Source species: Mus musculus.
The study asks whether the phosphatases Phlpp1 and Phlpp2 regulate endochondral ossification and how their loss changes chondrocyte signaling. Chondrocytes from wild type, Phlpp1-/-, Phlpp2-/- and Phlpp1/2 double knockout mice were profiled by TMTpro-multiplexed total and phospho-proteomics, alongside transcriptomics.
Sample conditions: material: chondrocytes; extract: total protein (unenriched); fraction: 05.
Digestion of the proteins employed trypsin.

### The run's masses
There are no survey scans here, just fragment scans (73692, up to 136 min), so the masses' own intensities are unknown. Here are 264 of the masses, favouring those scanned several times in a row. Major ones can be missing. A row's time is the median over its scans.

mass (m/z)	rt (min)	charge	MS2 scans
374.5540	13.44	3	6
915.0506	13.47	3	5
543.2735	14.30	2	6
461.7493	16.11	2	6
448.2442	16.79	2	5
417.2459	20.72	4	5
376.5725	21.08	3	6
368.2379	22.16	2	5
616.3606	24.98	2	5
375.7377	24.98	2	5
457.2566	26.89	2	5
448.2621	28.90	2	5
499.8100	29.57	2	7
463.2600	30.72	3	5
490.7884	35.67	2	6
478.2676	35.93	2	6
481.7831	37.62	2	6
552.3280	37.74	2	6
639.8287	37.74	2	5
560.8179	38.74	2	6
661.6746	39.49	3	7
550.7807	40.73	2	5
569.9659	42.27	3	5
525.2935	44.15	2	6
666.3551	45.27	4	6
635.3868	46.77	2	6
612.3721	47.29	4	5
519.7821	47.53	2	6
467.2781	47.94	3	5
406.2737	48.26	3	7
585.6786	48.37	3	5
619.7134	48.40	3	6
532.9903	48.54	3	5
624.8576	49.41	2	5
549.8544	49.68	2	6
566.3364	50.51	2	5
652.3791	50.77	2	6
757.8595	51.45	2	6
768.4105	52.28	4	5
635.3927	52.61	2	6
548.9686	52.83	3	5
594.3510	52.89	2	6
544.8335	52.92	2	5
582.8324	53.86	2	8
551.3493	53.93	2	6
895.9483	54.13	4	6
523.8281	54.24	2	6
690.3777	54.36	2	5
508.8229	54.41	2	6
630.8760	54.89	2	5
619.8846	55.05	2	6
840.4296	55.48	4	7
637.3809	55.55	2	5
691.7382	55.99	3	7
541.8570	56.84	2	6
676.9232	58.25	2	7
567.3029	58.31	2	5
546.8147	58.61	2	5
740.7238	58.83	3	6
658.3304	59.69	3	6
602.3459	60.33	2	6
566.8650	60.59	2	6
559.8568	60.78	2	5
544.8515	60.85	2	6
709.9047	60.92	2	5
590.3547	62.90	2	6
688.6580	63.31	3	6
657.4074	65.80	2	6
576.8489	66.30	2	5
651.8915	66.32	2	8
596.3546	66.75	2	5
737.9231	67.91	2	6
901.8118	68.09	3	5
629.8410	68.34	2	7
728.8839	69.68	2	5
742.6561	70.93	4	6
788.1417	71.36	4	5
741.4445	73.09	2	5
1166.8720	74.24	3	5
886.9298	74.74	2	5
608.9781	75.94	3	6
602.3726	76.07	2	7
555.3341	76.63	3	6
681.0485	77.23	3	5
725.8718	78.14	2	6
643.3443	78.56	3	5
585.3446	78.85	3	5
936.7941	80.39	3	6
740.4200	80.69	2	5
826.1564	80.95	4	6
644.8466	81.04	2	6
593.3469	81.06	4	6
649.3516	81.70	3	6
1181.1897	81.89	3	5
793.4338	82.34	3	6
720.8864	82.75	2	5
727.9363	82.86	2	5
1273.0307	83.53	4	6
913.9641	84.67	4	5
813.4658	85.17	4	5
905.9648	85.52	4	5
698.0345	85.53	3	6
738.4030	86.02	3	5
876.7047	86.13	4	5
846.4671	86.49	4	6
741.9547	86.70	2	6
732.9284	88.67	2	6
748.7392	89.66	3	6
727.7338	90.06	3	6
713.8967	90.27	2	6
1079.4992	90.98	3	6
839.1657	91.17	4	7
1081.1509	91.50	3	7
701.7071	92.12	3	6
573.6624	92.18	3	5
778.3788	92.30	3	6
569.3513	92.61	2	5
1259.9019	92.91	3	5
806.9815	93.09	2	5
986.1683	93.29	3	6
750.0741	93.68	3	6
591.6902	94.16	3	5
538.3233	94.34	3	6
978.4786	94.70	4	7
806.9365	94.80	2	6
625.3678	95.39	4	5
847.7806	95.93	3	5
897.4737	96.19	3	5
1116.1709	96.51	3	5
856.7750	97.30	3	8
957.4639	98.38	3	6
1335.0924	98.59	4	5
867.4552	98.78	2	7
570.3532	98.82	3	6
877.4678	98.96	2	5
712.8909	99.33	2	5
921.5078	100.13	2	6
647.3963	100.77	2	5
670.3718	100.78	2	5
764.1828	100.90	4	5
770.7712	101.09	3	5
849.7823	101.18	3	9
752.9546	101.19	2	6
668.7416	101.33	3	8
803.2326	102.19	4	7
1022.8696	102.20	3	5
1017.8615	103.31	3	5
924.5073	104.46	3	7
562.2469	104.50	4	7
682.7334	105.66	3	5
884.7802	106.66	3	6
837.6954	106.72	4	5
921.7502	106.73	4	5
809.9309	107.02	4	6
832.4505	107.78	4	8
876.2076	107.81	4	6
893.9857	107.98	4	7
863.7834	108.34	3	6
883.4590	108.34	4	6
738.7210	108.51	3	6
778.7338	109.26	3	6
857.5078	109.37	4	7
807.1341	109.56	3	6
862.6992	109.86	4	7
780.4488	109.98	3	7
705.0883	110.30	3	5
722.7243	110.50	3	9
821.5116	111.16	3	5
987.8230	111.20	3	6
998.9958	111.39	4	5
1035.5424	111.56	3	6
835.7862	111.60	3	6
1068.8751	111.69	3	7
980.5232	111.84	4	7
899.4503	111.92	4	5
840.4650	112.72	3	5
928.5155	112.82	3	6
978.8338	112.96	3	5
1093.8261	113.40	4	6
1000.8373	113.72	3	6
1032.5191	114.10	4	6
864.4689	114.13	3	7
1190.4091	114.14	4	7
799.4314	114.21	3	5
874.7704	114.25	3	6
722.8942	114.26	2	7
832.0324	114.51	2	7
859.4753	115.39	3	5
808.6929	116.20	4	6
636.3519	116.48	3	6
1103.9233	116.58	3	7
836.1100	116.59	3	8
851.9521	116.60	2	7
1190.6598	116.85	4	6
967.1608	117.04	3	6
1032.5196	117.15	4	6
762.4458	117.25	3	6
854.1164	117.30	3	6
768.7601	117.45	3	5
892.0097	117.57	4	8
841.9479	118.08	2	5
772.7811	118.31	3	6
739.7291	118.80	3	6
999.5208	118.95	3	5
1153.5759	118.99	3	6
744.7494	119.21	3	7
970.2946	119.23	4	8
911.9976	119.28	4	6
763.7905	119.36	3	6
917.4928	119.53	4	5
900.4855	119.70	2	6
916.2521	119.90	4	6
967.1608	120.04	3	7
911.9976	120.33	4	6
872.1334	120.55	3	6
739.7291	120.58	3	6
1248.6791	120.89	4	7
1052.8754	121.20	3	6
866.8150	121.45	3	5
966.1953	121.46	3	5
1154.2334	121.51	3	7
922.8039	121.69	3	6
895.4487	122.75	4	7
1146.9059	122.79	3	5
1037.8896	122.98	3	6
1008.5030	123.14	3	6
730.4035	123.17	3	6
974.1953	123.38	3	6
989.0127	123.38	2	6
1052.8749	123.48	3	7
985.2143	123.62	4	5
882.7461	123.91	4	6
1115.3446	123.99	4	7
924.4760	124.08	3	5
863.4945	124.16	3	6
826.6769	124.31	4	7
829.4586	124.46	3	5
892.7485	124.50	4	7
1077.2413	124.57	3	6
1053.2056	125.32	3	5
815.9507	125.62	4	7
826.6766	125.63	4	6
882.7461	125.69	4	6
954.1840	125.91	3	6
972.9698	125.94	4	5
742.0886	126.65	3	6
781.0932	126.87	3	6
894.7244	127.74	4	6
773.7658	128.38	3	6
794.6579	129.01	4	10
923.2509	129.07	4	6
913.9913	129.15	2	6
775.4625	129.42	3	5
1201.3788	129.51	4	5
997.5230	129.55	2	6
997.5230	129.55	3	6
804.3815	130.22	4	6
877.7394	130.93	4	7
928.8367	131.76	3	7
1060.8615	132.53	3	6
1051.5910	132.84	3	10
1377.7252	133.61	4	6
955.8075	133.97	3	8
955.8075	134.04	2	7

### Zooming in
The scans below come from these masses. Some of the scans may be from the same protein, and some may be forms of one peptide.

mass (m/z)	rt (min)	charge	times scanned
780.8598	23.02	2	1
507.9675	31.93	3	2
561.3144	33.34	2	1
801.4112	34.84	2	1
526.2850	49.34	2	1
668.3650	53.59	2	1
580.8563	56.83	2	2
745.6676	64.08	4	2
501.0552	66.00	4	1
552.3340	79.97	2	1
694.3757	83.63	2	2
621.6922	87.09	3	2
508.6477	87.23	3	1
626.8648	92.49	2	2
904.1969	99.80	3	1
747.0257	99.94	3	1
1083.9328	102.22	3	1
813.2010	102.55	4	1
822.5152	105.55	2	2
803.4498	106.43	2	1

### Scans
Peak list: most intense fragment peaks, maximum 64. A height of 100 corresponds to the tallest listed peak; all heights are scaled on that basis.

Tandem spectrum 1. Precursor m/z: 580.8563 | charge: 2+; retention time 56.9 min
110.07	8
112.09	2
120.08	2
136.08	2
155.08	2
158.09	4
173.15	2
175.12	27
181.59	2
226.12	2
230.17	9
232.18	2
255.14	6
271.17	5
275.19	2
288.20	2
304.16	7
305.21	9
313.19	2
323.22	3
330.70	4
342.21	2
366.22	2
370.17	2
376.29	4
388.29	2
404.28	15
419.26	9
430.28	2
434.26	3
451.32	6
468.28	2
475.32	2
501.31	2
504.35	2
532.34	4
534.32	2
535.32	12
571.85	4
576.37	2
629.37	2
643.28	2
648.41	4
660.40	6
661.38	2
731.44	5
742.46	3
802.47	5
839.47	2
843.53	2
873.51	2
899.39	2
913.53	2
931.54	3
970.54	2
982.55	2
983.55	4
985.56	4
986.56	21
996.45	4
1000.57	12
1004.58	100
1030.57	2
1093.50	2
Interpreted peaks: 175.12 y1 | 288.20 y2 | 430.28 y4 | 501.31 y5 | 629.37 y6 | 742.46 y7 | 419.26 b1 | 532.34 b2 | 660.40 b3 | 731.44 b4 | 802.47 b5 | 873.51 b6 | 158.09 y1-NH3 | 271.17 y2-NH3 | 342.21 y3-NH3 | 504.35 a2 | 571.85 prec-H2O^2+ | 313.19 internal-LQA | 112.09 immonium R-NH3 | 305.21 whole tag
Sequences that fit:
1) [+304.2071]-NLQAAALR	99%

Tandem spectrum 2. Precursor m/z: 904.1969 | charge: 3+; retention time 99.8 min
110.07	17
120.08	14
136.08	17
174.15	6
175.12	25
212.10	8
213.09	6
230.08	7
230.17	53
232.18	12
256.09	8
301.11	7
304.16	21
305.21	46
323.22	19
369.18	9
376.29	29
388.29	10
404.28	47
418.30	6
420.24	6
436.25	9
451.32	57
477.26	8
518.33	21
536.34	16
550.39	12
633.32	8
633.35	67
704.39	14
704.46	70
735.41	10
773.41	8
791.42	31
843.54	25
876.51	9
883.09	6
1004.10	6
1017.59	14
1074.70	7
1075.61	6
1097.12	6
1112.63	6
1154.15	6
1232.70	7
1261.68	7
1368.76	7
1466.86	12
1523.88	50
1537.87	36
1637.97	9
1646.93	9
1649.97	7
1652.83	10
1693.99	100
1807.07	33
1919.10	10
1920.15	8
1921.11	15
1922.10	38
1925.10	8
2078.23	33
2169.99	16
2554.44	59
Interpreted peaks: 451.32 y1 | 550.39 y2 | 704.46 y4 | 1074.70 y7 | 1466.86 y10 | 1523.88 y11 | 1693.99 y13 | 1807.07 y14 | 1920.15 y15 | 1004.10 y16^2+ | 2078.23 y17 | 1097.12 y18^2+ | 1154.15 y19^2+ | 404.28 b1 | 518.33 b2 | 633.35 b3 | 704.39 b4 | 791.42 b5 | 1017.59 b7 | 843.54 y5-NH3 | 773.41 b5-H2O | 376.29 a1 | 230.08 internal-NN[+0.9840] | 301.11 internal-NN[+0.9840]A | 136.08 immonium Y | 305.21 whole tag
Sequences that fit:
1) [+304.2071]-VNN[+0.9840]ASLIGLGYTQTLRPGVK[+304.2071]	99%

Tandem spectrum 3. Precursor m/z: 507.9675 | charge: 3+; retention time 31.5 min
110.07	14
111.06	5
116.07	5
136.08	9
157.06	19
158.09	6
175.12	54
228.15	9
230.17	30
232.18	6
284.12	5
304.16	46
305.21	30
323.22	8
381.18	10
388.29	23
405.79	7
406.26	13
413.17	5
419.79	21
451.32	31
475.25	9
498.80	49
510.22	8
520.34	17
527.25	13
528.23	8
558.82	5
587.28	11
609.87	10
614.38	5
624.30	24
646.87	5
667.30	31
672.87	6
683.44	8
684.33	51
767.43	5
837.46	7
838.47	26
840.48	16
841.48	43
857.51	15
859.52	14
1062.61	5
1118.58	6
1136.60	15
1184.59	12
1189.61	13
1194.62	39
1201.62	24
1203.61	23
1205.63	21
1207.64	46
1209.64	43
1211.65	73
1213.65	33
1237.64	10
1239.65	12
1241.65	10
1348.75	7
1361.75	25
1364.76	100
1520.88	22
Interpreted peaks: 175.12 y1 | 304.16 y2 | 587.28 y5 | 684.33 y6 | 558.82 y7^2+ | 406.26 b1 | 419.79 b2^2+ | 609.87 b6^2+ | 158.09 y1-NH3 | 667.30 y6-NH3 | 305.21 whole tag
Sequences that fit:
1) [+304.2071]-TK[+304.2071]PPGEER	99%

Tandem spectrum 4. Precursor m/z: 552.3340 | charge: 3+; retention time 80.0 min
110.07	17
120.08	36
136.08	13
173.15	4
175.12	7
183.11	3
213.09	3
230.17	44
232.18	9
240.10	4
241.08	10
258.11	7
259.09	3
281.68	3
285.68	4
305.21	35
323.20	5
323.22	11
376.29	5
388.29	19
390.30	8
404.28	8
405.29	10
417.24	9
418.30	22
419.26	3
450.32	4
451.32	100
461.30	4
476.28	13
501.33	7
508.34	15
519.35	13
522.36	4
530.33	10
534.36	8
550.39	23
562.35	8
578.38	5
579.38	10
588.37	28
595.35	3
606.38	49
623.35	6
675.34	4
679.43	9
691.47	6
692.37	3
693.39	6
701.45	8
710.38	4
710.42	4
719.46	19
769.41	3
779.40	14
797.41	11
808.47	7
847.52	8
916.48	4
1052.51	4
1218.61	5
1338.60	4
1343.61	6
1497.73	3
Interpreted peaks: 451.32 y1 | 550.39 y2 | 679.43 y3 | 808.47 y4 | 418.30 b1 | 519.35 b2 | 606.38 b3 | 719.46 b4 | 847.52 b5 | 501.33 b2-H2O | 588.37 b3-H2O | 701.45 b4-H2O | 390.30 a1 | 578.38 a3 | 691.47 a4 | 240.10 internal-QE-H2O | 241.08 internal-EE-H2O | 258.11 internal-QE | 259.09 internal-EE | 305.21 whole tag
Sequences that fit:
1) [+304.2071]-ITSLQEEVK[+304.2071]	99%

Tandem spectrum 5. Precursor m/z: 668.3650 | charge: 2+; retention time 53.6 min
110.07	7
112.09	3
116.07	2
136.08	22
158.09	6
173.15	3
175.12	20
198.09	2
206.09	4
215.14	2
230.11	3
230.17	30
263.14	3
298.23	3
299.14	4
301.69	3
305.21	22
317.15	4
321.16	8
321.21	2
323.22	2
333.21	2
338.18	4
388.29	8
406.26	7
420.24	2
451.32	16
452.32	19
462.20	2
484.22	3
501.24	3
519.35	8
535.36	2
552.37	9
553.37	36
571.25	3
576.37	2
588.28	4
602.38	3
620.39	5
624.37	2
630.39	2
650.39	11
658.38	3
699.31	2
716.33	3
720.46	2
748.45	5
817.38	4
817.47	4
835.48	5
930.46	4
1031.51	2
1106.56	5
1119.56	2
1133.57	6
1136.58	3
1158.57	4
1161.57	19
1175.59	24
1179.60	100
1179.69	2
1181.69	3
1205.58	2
Interpreted peaks: 175.12 y1 | 338.18 y2 | 501.24 y3 | 588.28 y4 | 716.33 y5 | 817.38 y6 | 930.46 y7 | 406.26 b1 | 519.35 b2 | 620.39 b3 | 748.45 b4 | 835.48 b5 | 158.09 y1-NH3 | 321.16 y2-NH3 | 484.22 y3-NH3 | 571.25 y4-NH3 | 699.31 y5-NH3 | 602.38 b3-H2O | 817.47 b5-H2O | 720.46 a4 | 299.14 internal-TQS-H2O | 317.15 internal-TQS | 112.09 immonium R-NH3 | 136.08 immonium Y | 305.21 whole tag
Sequences that fit:
1) [+304.2071]-TITQSYYR	99%

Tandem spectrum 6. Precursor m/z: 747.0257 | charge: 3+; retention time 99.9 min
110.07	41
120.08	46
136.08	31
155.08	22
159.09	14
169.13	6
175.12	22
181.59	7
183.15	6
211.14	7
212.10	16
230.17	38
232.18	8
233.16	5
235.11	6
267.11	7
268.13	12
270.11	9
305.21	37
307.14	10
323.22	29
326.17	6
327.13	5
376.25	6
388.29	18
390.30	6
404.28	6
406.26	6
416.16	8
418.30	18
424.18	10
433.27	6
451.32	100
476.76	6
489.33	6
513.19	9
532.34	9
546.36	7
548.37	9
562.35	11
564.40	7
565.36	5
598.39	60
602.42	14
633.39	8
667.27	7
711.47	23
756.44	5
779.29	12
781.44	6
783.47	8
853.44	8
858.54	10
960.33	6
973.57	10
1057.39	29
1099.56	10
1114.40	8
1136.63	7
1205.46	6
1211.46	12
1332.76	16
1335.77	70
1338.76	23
Interpreted peaks: 451.32 y1 | 598.39 y2 | 711.47 y3 | 858.54 y4 | 973.57 y5 | 1136.63 y6 | 268.13 b3 | 307.14 b4-H2O | 212.10 internal-GPG | 270.11 internal-PGD | 327.13 internal-GPGD | 416.16 internal-HYD | 424.18 internal-PGPGD | 513.19 internal-PGDQD | 110.07 immonium H | 120.08 immonium F | 136.08 immonium Y | 305.21 whole tag
Sequences that fit:
1) [+42.0106]-AGPGPGDQDEHYDFLFK[+304.2071]	90%

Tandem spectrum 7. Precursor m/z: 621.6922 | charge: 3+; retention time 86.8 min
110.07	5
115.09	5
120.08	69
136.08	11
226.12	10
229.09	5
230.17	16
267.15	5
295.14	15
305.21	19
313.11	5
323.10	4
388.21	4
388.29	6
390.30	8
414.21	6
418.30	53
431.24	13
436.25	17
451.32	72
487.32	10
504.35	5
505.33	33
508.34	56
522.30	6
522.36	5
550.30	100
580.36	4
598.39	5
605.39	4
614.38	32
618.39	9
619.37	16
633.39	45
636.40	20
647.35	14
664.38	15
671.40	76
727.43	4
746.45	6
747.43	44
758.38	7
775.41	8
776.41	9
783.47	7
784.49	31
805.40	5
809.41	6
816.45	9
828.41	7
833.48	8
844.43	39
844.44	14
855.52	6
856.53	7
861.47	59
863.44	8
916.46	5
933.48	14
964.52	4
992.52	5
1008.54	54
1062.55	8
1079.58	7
Interpreted peaks: 451.32 y1 | 614.38 y2 | 671.40 y3 | 784.49 y4 | 855.52 y5 | 418.30 b1 | 505.33 b2 | 633.39 b3 | 747.43 b4 | 861.47 b5 | 1008.54 b6 | 1079.58 b7 | 487.32 b2-H2O | 1062.55 b7-NH3 | 390.30 a1 | 605.39 a3 | 833.48 a5 | 229.09 internal-NN | 120.08 immonium F | 136.08 immonium Y | 305.21 whole tag
Sequences that fit:
1) [+304.2071]-LSQNNFALGYK[+304.2071]	99%
Another precursor seems to contribute: [+304.2071]-MNPQSAFFQGK[+304.2071] (3+), giving 508.34 y2 | 550.30 b2 | 636.40 y3 | 647.35 b3 | 775.41 b4 | 783.47 y4 | 933.48 b6

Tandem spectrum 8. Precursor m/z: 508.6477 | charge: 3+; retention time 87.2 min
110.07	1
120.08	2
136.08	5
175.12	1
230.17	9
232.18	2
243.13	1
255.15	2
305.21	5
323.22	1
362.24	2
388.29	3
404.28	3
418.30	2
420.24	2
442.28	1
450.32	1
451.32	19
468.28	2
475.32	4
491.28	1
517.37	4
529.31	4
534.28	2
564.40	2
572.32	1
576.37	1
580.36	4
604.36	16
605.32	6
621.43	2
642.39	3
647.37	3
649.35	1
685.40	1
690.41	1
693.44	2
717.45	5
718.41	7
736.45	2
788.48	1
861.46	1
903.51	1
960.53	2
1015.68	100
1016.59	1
Interpreted peaks: 451.32 y1 | 564.40 y2 | 621.43 y3 | 736.45 y4 | 362.24 b1 | 475.32 b2 | 604.36 b3 | 717.45 b4 | 788.48 b5 | 903.51 b6 | 960.53 b7 | 576.37 a3 | 305.21 whole tag
Sequences that fit:
1) [+304.2071]-GLELAN[+0.9840]GIK[+304.2071]	99%

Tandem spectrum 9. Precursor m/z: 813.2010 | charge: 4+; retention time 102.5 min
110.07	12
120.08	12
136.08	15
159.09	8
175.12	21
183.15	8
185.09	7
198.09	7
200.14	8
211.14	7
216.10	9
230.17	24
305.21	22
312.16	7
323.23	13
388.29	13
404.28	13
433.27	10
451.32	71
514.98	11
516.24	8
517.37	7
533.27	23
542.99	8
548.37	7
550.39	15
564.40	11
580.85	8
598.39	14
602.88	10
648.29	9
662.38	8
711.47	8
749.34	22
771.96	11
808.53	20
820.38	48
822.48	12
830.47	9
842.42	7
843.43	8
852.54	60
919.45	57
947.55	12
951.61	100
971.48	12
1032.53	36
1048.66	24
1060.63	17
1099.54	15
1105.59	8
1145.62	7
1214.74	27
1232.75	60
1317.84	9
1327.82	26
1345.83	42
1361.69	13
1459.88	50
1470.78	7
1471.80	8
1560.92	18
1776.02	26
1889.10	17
Interpreted peaks: 175.12 y1 | 533.27 y4 | 648.29 y5 | 749.34 y6 | 820.38 y7 | 919.45 y8 | 1032.53 y9 | 1145.62 y10 | 1361.69 y12 | 852.54 b2 | 951.61 b3 | 1048.66 b4 | 1232.75 b6 | 1345.83 b7 | 1459.88 b8 | 1560.92 b9 | 1776.02 b11 | 1889.10 b12 | 516.24 y4-NH3 | 1214.74 b6-H2O | 1327.82 b7-H2O | 771.96 b9-H2O^2+ | 822.48 b10-H2O^2+ | 1317.84 a7 | 185.09 internal-PS | 198.09 internal-NT-H2O | 216.10 internal-NT | 312.16 internal-DVP | 305.21 whole tag
Sequences that fit:
1) [+304.2071]-K[+304.2071]DVPPSINTTNIDTLLVATDQTER	99%

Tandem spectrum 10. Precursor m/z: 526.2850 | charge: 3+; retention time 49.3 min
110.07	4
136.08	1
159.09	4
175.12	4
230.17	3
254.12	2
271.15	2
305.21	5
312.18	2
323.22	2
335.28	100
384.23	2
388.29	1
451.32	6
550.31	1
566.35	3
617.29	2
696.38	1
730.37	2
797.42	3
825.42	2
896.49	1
Interpreted peaks: 451.32 y1 | 566.35 y2 | 271.15 b2 | 384.23 b3 | 696.38 b6 | 825.42 b7 | 254.12 b2-NH3 | 550.31 b5-H2O | 797.42 a7 | 159.09 immonium W | 305.21 whole tag
Sequences that fit:
1) NRLPSQEWDK[+304.2071]	90%

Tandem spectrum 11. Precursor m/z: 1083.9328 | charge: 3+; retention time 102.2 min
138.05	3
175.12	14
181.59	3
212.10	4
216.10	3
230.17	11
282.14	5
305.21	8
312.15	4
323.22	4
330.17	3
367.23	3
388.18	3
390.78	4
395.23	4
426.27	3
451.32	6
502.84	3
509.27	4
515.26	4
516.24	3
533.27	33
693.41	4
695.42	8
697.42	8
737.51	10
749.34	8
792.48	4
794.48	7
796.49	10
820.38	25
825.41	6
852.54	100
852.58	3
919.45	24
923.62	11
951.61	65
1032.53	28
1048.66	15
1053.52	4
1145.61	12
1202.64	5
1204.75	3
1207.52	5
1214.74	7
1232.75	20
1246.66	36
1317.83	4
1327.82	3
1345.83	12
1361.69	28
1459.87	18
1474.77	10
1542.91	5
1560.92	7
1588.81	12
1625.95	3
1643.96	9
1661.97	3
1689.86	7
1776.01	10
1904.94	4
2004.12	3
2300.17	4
Same neutral mass as scan 9, at another charge and at about the same time. Shared peaks include that scan's y1, y4, y6, y7, y8, y9, y10 and y12.
Interpreted peaks: 175.12 y1 | 533.27 y4 | 749.34 y6 | 820.38 y7 | 919.45 y8 | 1032.53 y9 | 1145.61 y10 | 1246.66 y11 | 1361.69 y12 | 1474.77 y13 | 1588.81 y14 | 1689.86 y15 | 1904.94 y17 | 737.51 b1 | 852.54 b2 | 951.61 b3 | 1048.66 b4 | 1232.75 b6 | 1345.83 b7 | 1459.87 b8 | 1560.92 b9 | 1661.97 b10 | 1776.01 b11 | 2004.12 b13 | 388.18 y3-NH3 | 515.26 y4-H2O | 516.24 y4-NH3 | 1214.74 b6-H2O | 1327.82 b7-H2O | 1542.91 b9-H2O | 1643.96 b10-H2O | 923.62 a3 | 1204.75 a6 | 1317.83 a7 | 216.10 internal-NT | 282.14 internal-PPS | 312.15 internal-DVP | 330.17 internal-IDT | 395.23 internal-PPSI | 509.27 internal-PPSIN | 305.21 whole tag
Sequences that fit:
1) [+304.2071]-K[+304.2071]DVPPSINTTNIDTLLVATDQTER	99%

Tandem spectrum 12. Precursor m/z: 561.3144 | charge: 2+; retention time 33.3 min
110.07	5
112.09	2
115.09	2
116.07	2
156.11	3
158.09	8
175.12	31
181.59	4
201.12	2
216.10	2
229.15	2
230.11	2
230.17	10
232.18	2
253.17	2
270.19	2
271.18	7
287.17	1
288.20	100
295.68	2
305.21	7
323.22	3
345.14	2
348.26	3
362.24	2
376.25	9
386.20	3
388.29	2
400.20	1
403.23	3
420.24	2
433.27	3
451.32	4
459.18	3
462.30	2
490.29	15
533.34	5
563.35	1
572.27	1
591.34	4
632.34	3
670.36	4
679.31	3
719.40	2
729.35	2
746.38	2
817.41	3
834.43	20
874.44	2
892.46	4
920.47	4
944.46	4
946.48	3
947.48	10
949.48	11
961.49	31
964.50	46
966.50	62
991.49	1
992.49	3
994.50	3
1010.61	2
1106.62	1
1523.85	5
Interpreted peaks: 175.12 y1 | 288.20 y2 | 403.23 y3 | 632.34 y5 | 746.38 y6 | 376.25 b1 | 490.29 b2 | 591.34 b3 | 719.40 b4 | 834.43 b5 | 158.09 y1-NH3 | 270.19 y2-H2O | 271.18 y2-NH3 | 386.20 y3-NH3 | 729.35 y6-NH3 | 817.41 b5-NH3 | 348.26 a1 | 462.30 a2 | 563.35 a3 | 216.10 internal-NT | 230.11 internal-TQ | 345.14 internal-TQD | 459.18 internal-NTQD | 112.09 immonium R-NH3 | 305.21 whole tag
Sequences that fit:
1) [+304.2071]-ANTQDLR	99%

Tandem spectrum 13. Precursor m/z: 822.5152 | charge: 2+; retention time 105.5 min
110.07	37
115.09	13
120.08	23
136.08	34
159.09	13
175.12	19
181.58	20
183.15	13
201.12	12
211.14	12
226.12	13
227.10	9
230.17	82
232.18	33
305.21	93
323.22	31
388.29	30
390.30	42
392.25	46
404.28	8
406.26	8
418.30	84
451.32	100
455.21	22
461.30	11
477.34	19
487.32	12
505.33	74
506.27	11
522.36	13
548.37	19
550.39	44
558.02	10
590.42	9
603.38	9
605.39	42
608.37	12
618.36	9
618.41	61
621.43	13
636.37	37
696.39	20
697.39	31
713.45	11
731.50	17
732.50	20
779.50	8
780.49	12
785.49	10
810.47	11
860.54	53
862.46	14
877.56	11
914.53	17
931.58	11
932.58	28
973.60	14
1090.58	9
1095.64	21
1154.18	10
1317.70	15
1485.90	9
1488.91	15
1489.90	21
Interpreted peaks: 451.32 y1 | 550.39 y2 | 713.45 y3 | 392.25 b1 | 505.33 b2 | 618.41 b3 | 731.50 b4 | 860.54 b5 | 931.58 b6 | 487.32 b2-H2O | 477.34 a2 | 590.42 a3 | 136.08 immonium Y | 305.21 whole tag
Sequences that fit:
1) [+304.2071]-SLLLEAYVK[+304.2071]	99%
Another precursor seems to contribute: [+304.2071]-IYDILGDDGPQPPSAAVK[+304.2071] (3+), giving 621.43 y3 | 696.39 b3 | 779.50 y5 | 973.60 y7

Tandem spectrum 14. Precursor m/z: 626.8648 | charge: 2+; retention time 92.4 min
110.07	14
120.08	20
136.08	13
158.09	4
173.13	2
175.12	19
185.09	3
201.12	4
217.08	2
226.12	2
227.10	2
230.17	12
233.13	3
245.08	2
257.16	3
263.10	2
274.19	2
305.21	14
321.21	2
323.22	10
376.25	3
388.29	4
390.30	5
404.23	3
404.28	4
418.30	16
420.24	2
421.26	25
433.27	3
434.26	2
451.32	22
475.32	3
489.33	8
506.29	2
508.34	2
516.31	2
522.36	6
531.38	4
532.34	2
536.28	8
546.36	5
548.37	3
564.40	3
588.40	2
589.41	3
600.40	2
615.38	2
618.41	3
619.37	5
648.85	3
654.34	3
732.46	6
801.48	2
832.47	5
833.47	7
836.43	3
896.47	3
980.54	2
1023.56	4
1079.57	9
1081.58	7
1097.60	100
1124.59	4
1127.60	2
Interpreted peaks: 175.12 y1 | 274.19 y2 | 421.26 y3 | 536.28 y4 | 418.30 b1 | 489.33 b2 | 588.40 b3 | 832.47 b5 | 158.09 y1-NH3 | 257.16 y2-NH3 | 404.23 y3-NH3 | 390.30 a1 | 120.08 immonium F | 305.21 whole tag
Sequences that fit:
1) [+304.2071]-LAVEDFVR	99%

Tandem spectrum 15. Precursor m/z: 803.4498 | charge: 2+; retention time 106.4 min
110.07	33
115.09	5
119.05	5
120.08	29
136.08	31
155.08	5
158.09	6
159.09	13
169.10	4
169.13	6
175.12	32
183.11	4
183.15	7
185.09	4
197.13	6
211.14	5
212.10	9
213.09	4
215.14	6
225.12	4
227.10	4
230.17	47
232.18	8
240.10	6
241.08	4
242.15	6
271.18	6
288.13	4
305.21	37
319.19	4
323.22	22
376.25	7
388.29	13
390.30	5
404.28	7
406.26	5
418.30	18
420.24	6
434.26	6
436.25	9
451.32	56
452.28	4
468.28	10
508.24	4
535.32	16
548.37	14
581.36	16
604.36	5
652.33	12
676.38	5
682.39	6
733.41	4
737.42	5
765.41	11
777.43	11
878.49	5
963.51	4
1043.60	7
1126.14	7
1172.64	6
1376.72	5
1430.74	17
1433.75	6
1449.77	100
Interpreted peaks: 175.12 y1 | 1043.60 y8 | 1172.64 y9 | 434.26 b1 | 676.38 b3 | 777.43 b4 | 963.51 b5 | 158.09 y1-NH3 | 271.18 y2-NH3 | 406.26 a1 | 159.09 immonium W | 305.21 whole tag
Sequences that fit:
1) [+304.2071]-EELTWLQNLR	90%

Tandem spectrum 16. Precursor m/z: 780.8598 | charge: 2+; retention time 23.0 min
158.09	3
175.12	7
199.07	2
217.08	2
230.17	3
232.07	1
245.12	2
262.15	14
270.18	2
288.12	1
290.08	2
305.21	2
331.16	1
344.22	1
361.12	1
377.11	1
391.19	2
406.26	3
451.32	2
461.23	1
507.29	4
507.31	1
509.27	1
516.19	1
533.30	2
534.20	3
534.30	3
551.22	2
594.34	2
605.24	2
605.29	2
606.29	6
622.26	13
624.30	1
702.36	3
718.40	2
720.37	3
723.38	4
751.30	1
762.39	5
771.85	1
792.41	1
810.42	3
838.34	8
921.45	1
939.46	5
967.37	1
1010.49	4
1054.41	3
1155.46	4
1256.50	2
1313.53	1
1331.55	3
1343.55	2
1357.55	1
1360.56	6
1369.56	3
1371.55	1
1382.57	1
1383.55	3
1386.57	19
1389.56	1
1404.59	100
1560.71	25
Interpreted peaks: 175.12 y1 | 262.15 y2 | 391.19 y3 | 551.22 y4 | 622.26 y5 | 751.30 y6 | 838.34 y7 | 967.37 y8 | 1054.41 y9 | 1155.46 y10 | 406.26 b1 | 507.31 b2 | 594.34 b3 | 723.38 b4 | 810.42 b5 | 939.46 b6 | 1010.49 b7 | 158.09 y1-NH3 | 245.12 y2-NH3 | 534.20 y4-NH3 | 605.24 y5-NH3 | 792.41 b5-H2O | 921.45 b6-H2O | 771.85 prec-H2O^2+ | 1560.71 prec | 288.12 internal-SEA | 361.12 internal-EAC[+57.0215] | 377.11 internal-C[+57.0215]ES | 305.21 whole tag
Sequences that fit:
1) [+304.2071]-TTSESEAC[+57.0215]ESR	99%

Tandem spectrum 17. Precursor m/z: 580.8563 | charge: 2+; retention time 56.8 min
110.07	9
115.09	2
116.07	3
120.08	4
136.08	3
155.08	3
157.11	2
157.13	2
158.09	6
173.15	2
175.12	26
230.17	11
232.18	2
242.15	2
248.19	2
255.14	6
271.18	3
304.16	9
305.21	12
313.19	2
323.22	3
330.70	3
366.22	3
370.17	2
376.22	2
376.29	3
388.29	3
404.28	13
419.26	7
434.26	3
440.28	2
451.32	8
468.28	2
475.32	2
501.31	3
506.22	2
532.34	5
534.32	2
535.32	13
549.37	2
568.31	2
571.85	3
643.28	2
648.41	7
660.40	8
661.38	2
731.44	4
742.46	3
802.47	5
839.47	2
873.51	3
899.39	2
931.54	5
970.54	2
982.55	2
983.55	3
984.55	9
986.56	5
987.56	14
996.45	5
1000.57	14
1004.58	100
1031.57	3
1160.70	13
Same precursor as scan 1 and at about the same time. Recurring here: that scan's b2, b3, b4, b5, b6, y1, y5 and y7.
Interpreted peaks: 175.12 y1 | 501.31 y5 | 742.46 y7 | 419.26 b1 | 532.34 b2 | 660.40 b3 | 731.44 b4 | 802.47 b5 | 873.51 b6 | 157.11 y1-H2O | 158.09 y1-NH3 | 271.18 y2-NH3 | 571.85 prec-H2O^2+ | 1160.70 prec | 305.21 whole tag
Sequences that fit:
1) [+304.2071]-NLQAAALR	99%

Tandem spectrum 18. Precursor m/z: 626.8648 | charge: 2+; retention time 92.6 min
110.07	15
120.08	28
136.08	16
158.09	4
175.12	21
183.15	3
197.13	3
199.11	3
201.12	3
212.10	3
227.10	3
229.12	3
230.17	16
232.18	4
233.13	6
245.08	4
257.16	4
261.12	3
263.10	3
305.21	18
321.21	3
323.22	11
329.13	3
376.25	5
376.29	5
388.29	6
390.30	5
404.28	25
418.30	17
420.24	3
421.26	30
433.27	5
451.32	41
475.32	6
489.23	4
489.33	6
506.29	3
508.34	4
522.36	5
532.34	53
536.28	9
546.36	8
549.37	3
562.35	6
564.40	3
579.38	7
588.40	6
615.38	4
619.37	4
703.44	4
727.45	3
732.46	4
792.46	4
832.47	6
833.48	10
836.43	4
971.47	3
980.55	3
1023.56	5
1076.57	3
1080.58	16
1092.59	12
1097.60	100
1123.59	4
Same precursor as scan 14 and at about the same time. The peaks in common include scan 14's b1, b2, b3, b5, y1, y3 and y4.
Interpreted peaks: 175.12 y1 | 421.26 y3 | 536.28 y4 | 418.30 b1 | 489.33 b2 | 588.40 b3 | 832.47 b5 | 158.09 y1-NH3 | 257.16 y2-NH3 | 390.30 a1 | 120.08 immonium F | 305.21 whole tag
Sequences that fit:
1) [+304.2071]-LAVEDFVR	98%

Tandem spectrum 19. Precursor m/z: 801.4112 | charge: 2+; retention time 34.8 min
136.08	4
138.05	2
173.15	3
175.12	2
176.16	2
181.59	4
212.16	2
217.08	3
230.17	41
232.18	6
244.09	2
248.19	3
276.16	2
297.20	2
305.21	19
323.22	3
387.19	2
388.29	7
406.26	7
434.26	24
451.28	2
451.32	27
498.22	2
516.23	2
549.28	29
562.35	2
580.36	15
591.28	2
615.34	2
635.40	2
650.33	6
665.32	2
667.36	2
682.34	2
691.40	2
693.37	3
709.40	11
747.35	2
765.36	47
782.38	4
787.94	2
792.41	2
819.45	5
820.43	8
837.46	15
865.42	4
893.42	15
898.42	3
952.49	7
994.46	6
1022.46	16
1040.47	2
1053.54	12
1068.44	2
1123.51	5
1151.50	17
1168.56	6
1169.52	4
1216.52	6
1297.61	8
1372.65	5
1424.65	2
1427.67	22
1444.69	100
Interpreted peaks: 451.32 y1 | 580.36 y2 | 709.40 y3 | 837.46 y4 | 952.49 y5 | 1053.54 y6 | 1168.56 y7 | 434.26 b1 | 549.28 b2 | 650.33 b3 | 765.36 b4 | 893.42 b5 | 1022.46 b6 | 1151.50 b7 | 562.35 y2-H2O | 691.40 y3-H2O | 819.45 y4-H2O | 820.43 y4-NH3 | 747.35 b4-H2O | 406.26 a1 | 865.42 a5 | 994.46 a6 | 1123.51 a7 | 792.41 prec-H2O^2+ | 217.08 internal-DT | 244.09 internal-DQ | 305.21 whole tag
Sequences that fit:
1) [+304.2071]-EDTDQEEK[+304.2071]	99%

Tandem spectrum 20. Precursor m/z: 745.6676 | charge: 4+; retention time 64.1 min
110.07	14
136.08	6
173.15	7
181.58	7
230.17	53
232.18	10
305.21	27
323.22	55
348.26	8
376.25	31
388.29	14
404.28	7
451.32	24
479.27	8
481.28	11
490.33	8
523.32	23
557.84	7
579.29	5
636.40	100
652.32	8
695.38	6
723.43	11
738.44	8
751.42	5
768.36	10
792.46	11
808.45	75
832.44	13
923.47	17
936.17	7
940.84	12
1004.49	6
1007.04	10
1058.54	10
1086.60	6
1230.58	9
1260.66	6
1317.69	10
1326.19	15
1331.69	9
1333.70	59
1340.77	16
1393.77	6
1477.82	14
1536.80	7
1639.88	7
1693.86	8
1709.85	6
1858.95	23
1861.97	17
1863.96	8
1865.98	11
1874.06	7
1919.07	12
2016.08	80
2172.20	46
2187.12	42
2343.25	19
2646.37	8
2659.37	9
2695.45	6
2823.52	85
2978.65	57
Interpreted peaks: nothing assigned
Sequences that fit: unassigned

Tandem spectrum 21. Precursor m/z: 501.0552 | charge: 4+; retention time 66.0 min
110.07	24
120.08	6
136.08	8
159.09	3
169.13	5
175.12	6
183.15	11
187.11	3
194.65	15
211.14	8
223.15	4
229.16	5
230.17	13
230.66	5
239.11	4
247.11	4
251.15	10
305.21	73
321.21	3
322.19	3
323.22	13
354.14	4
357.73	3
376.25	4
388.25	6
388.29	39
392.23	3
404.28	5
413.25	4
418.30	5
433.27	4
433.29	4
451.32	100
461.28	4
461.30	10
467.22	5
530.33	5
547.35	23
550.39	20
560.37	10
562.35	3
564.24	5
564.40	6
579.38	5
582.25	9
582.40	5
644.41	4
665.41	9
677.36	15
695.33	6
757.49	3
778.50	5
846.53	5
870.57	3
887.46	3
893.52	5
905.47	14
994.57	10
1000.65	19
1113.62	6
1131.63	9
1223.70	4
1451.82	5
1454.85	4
Interpreted peaks: 451.32 y1 | 550.39 y2 | 665.41 y3 | 778.50 y4 | 893.52 y5 | 994.57 y6 | 1131.63 y7 | 1454.85 y10 | 547.35 b2 | 644.41 b3 | 757.49 b4 | 870.57 b5 | 1223.70 b8 | 1451.82 b10 | 1113.62 y7-H2O | 530.33 b2-NH3 | 354.14 internal-HTD | 461.28 internal-PILH | 467.22 internal-LHTD | 677.36 internal-PILHTD | 110.07 immonium H | 305.21 whole tag
Sequences that fit:
1) NK[+304.2071]PILHTDLDVK[+304.2071]	99%

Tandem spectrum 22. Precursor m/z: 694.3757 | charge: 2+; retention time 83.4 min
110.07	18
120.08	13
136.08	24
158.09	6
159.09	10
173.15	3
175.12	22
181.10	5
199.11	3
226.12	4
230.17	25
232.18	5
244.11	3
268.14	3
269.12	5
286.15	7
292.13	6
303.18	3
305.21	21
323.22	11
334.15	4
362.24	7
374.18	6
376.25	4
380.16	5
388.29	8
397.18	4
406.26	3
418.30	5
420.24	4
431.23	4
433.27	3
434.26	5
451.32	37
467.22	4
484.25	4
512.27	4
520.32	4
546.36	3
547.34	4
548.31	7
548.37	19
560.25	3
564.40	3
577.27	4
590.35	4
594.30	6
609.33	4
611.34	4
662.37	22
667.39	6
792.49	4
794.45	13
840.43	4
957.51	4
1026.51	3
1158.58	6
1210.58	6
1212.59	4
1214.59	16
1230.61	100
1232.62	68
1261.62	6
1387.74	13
Interpreted peaks: 175.12 y1 | 303.18 y2 | 431.23 y3 | 594.30 y4 | 840.43 y6 | 1026.51 y7 | 362.24 b1 | 548.31 b2 | 794.45 b4 | 957.51 b5 | 158.09 y1-NH3 | 286.15 y2-NH3 | 577.27 y4-NH3 | 520.32 a2 | 667.39 a3 | 1387.74 prec | 120.08 immonium F | 136.08 immonium Y | 159.09 immonium W | 305.21 whole tag
Sequences that fit:
1) [+304.2071]-GWFVYQQR	99%

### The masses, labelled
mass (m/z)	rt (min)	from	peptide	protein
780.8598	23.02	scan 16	[+304.2071]-TTSESEAC[+57.0215]ESR	Nom1
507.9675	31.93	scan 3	[+304.2071]-TK[+304.2071]PPGEER	Psip1
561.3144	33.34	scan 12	[+304.2071]-ANTQDLR	Rock1
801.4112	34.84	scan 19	[+304.2071]-EDTDQEEK[+304.2071]	Psip1
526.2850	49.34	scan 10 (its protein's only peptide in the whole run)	NRLPSQEWDK[+304.2071]	Alg2 (rests on one peptide)
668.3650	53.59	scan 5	[+304.2071]-TITQSYYR	Rab43 (or a close relative)
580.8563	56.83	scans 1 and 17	[+304.2071]-NLQAAALR	Tex10
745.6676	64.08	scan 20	no label	-
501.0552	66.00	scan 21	NK[+304.2071]PILHTDLDVK[+304.2071]	Cnot1
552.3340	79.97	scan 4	[+304.2071]-ITSLQEEVK[+304.2071]	Rock1
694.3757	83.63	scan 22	[+304.2071]-GWFVYQQR	Ide
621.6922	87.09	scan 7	[+304.2071]-LSQNNFALGYK[+304.2071]	Vdac3
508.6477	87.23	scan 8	[+304.2071]-GLELAN[+0.9840]GIK[+304.2071]	Ide
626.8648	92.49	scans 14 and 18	[+304.2071]-LAVEDFVR	Nom1
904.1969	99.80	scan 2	[+304.2071]-VNN[+0.9840]ASLIGLGYTQTLRPGVK[+304.2071]	Vdac3
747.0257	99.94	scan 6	[+42.0106]-AGPGPGDQDEHYDFLFK[+304.2071]	Rab43
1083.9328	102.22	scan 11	[+304.2071]-K[+304.2071]DVPPSINTTNIDTLLVATDQTER	Cnot1
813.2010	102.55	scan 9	[+304.2071]-K[+304.2071]DVPPSINTTNIDTLLVATDQTER	Cnot1
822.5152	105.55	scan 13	[+304.2071]-SLLLEAYVK[+304.2071]	Cnot1
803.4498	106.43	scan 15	[+304.2071]-EELTWLQNLR	Tex10

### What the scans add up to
- Scans 1, 15 and 17: 2 peptides of Testis-expressed protein 10 (Tex10, Q3URQ0). These scans cover residues 590-597 and 693-702 of its 928 residues.
- Scans 2 and 7: 2 peptides of Non-selective voltage-gated ion channel VDAC3 (Vdac3, Q60931). These scans cover residues 164-174 and 237-256 of its 283 residues.
- Scans 3 and 19: 2 peptides of PC4 and SFRS1-interacting protein (Psip1, Q99JF8). These scans cover residues 120-127 and 508-515 of its 528 residues.
- Scans 4 and 12: 2 peptides of Rho-associated protein kinase 1 (Rock1, P70335). These scans cover residues 631-639 and 1022-1028 of its 1354 residues.
- Scans 5 and 6: 2 peptides of Ras-related protein Rab-43 (Rab43, Q8CG50). These scans cover residues 2-18 and 80-87 of its 210 residues. 1 of the peptides could also come from a close relative.
- Scans 8 and 22: 2 peptides of Insulin-degrading enzyme (Ide, Q9JHR7). These scans cover residues 66-74 and 775-782 of its 1019 residues.
- Scans 9, 11, 13 and 21: 3 peptides of CCR4-NOT transcription complex subunit 1 (Cnot1, Q6ZQ08). These scans cover residues 1063-1086 and 1206-1226 of its 2375 residues.
- Scans 14, 16 and 18: 2 peptides of Nucleolar MIF4G domain-containing protein 1 (Nom1, Q3UFM5). These scans cover residues 50-68 of its 854 residues.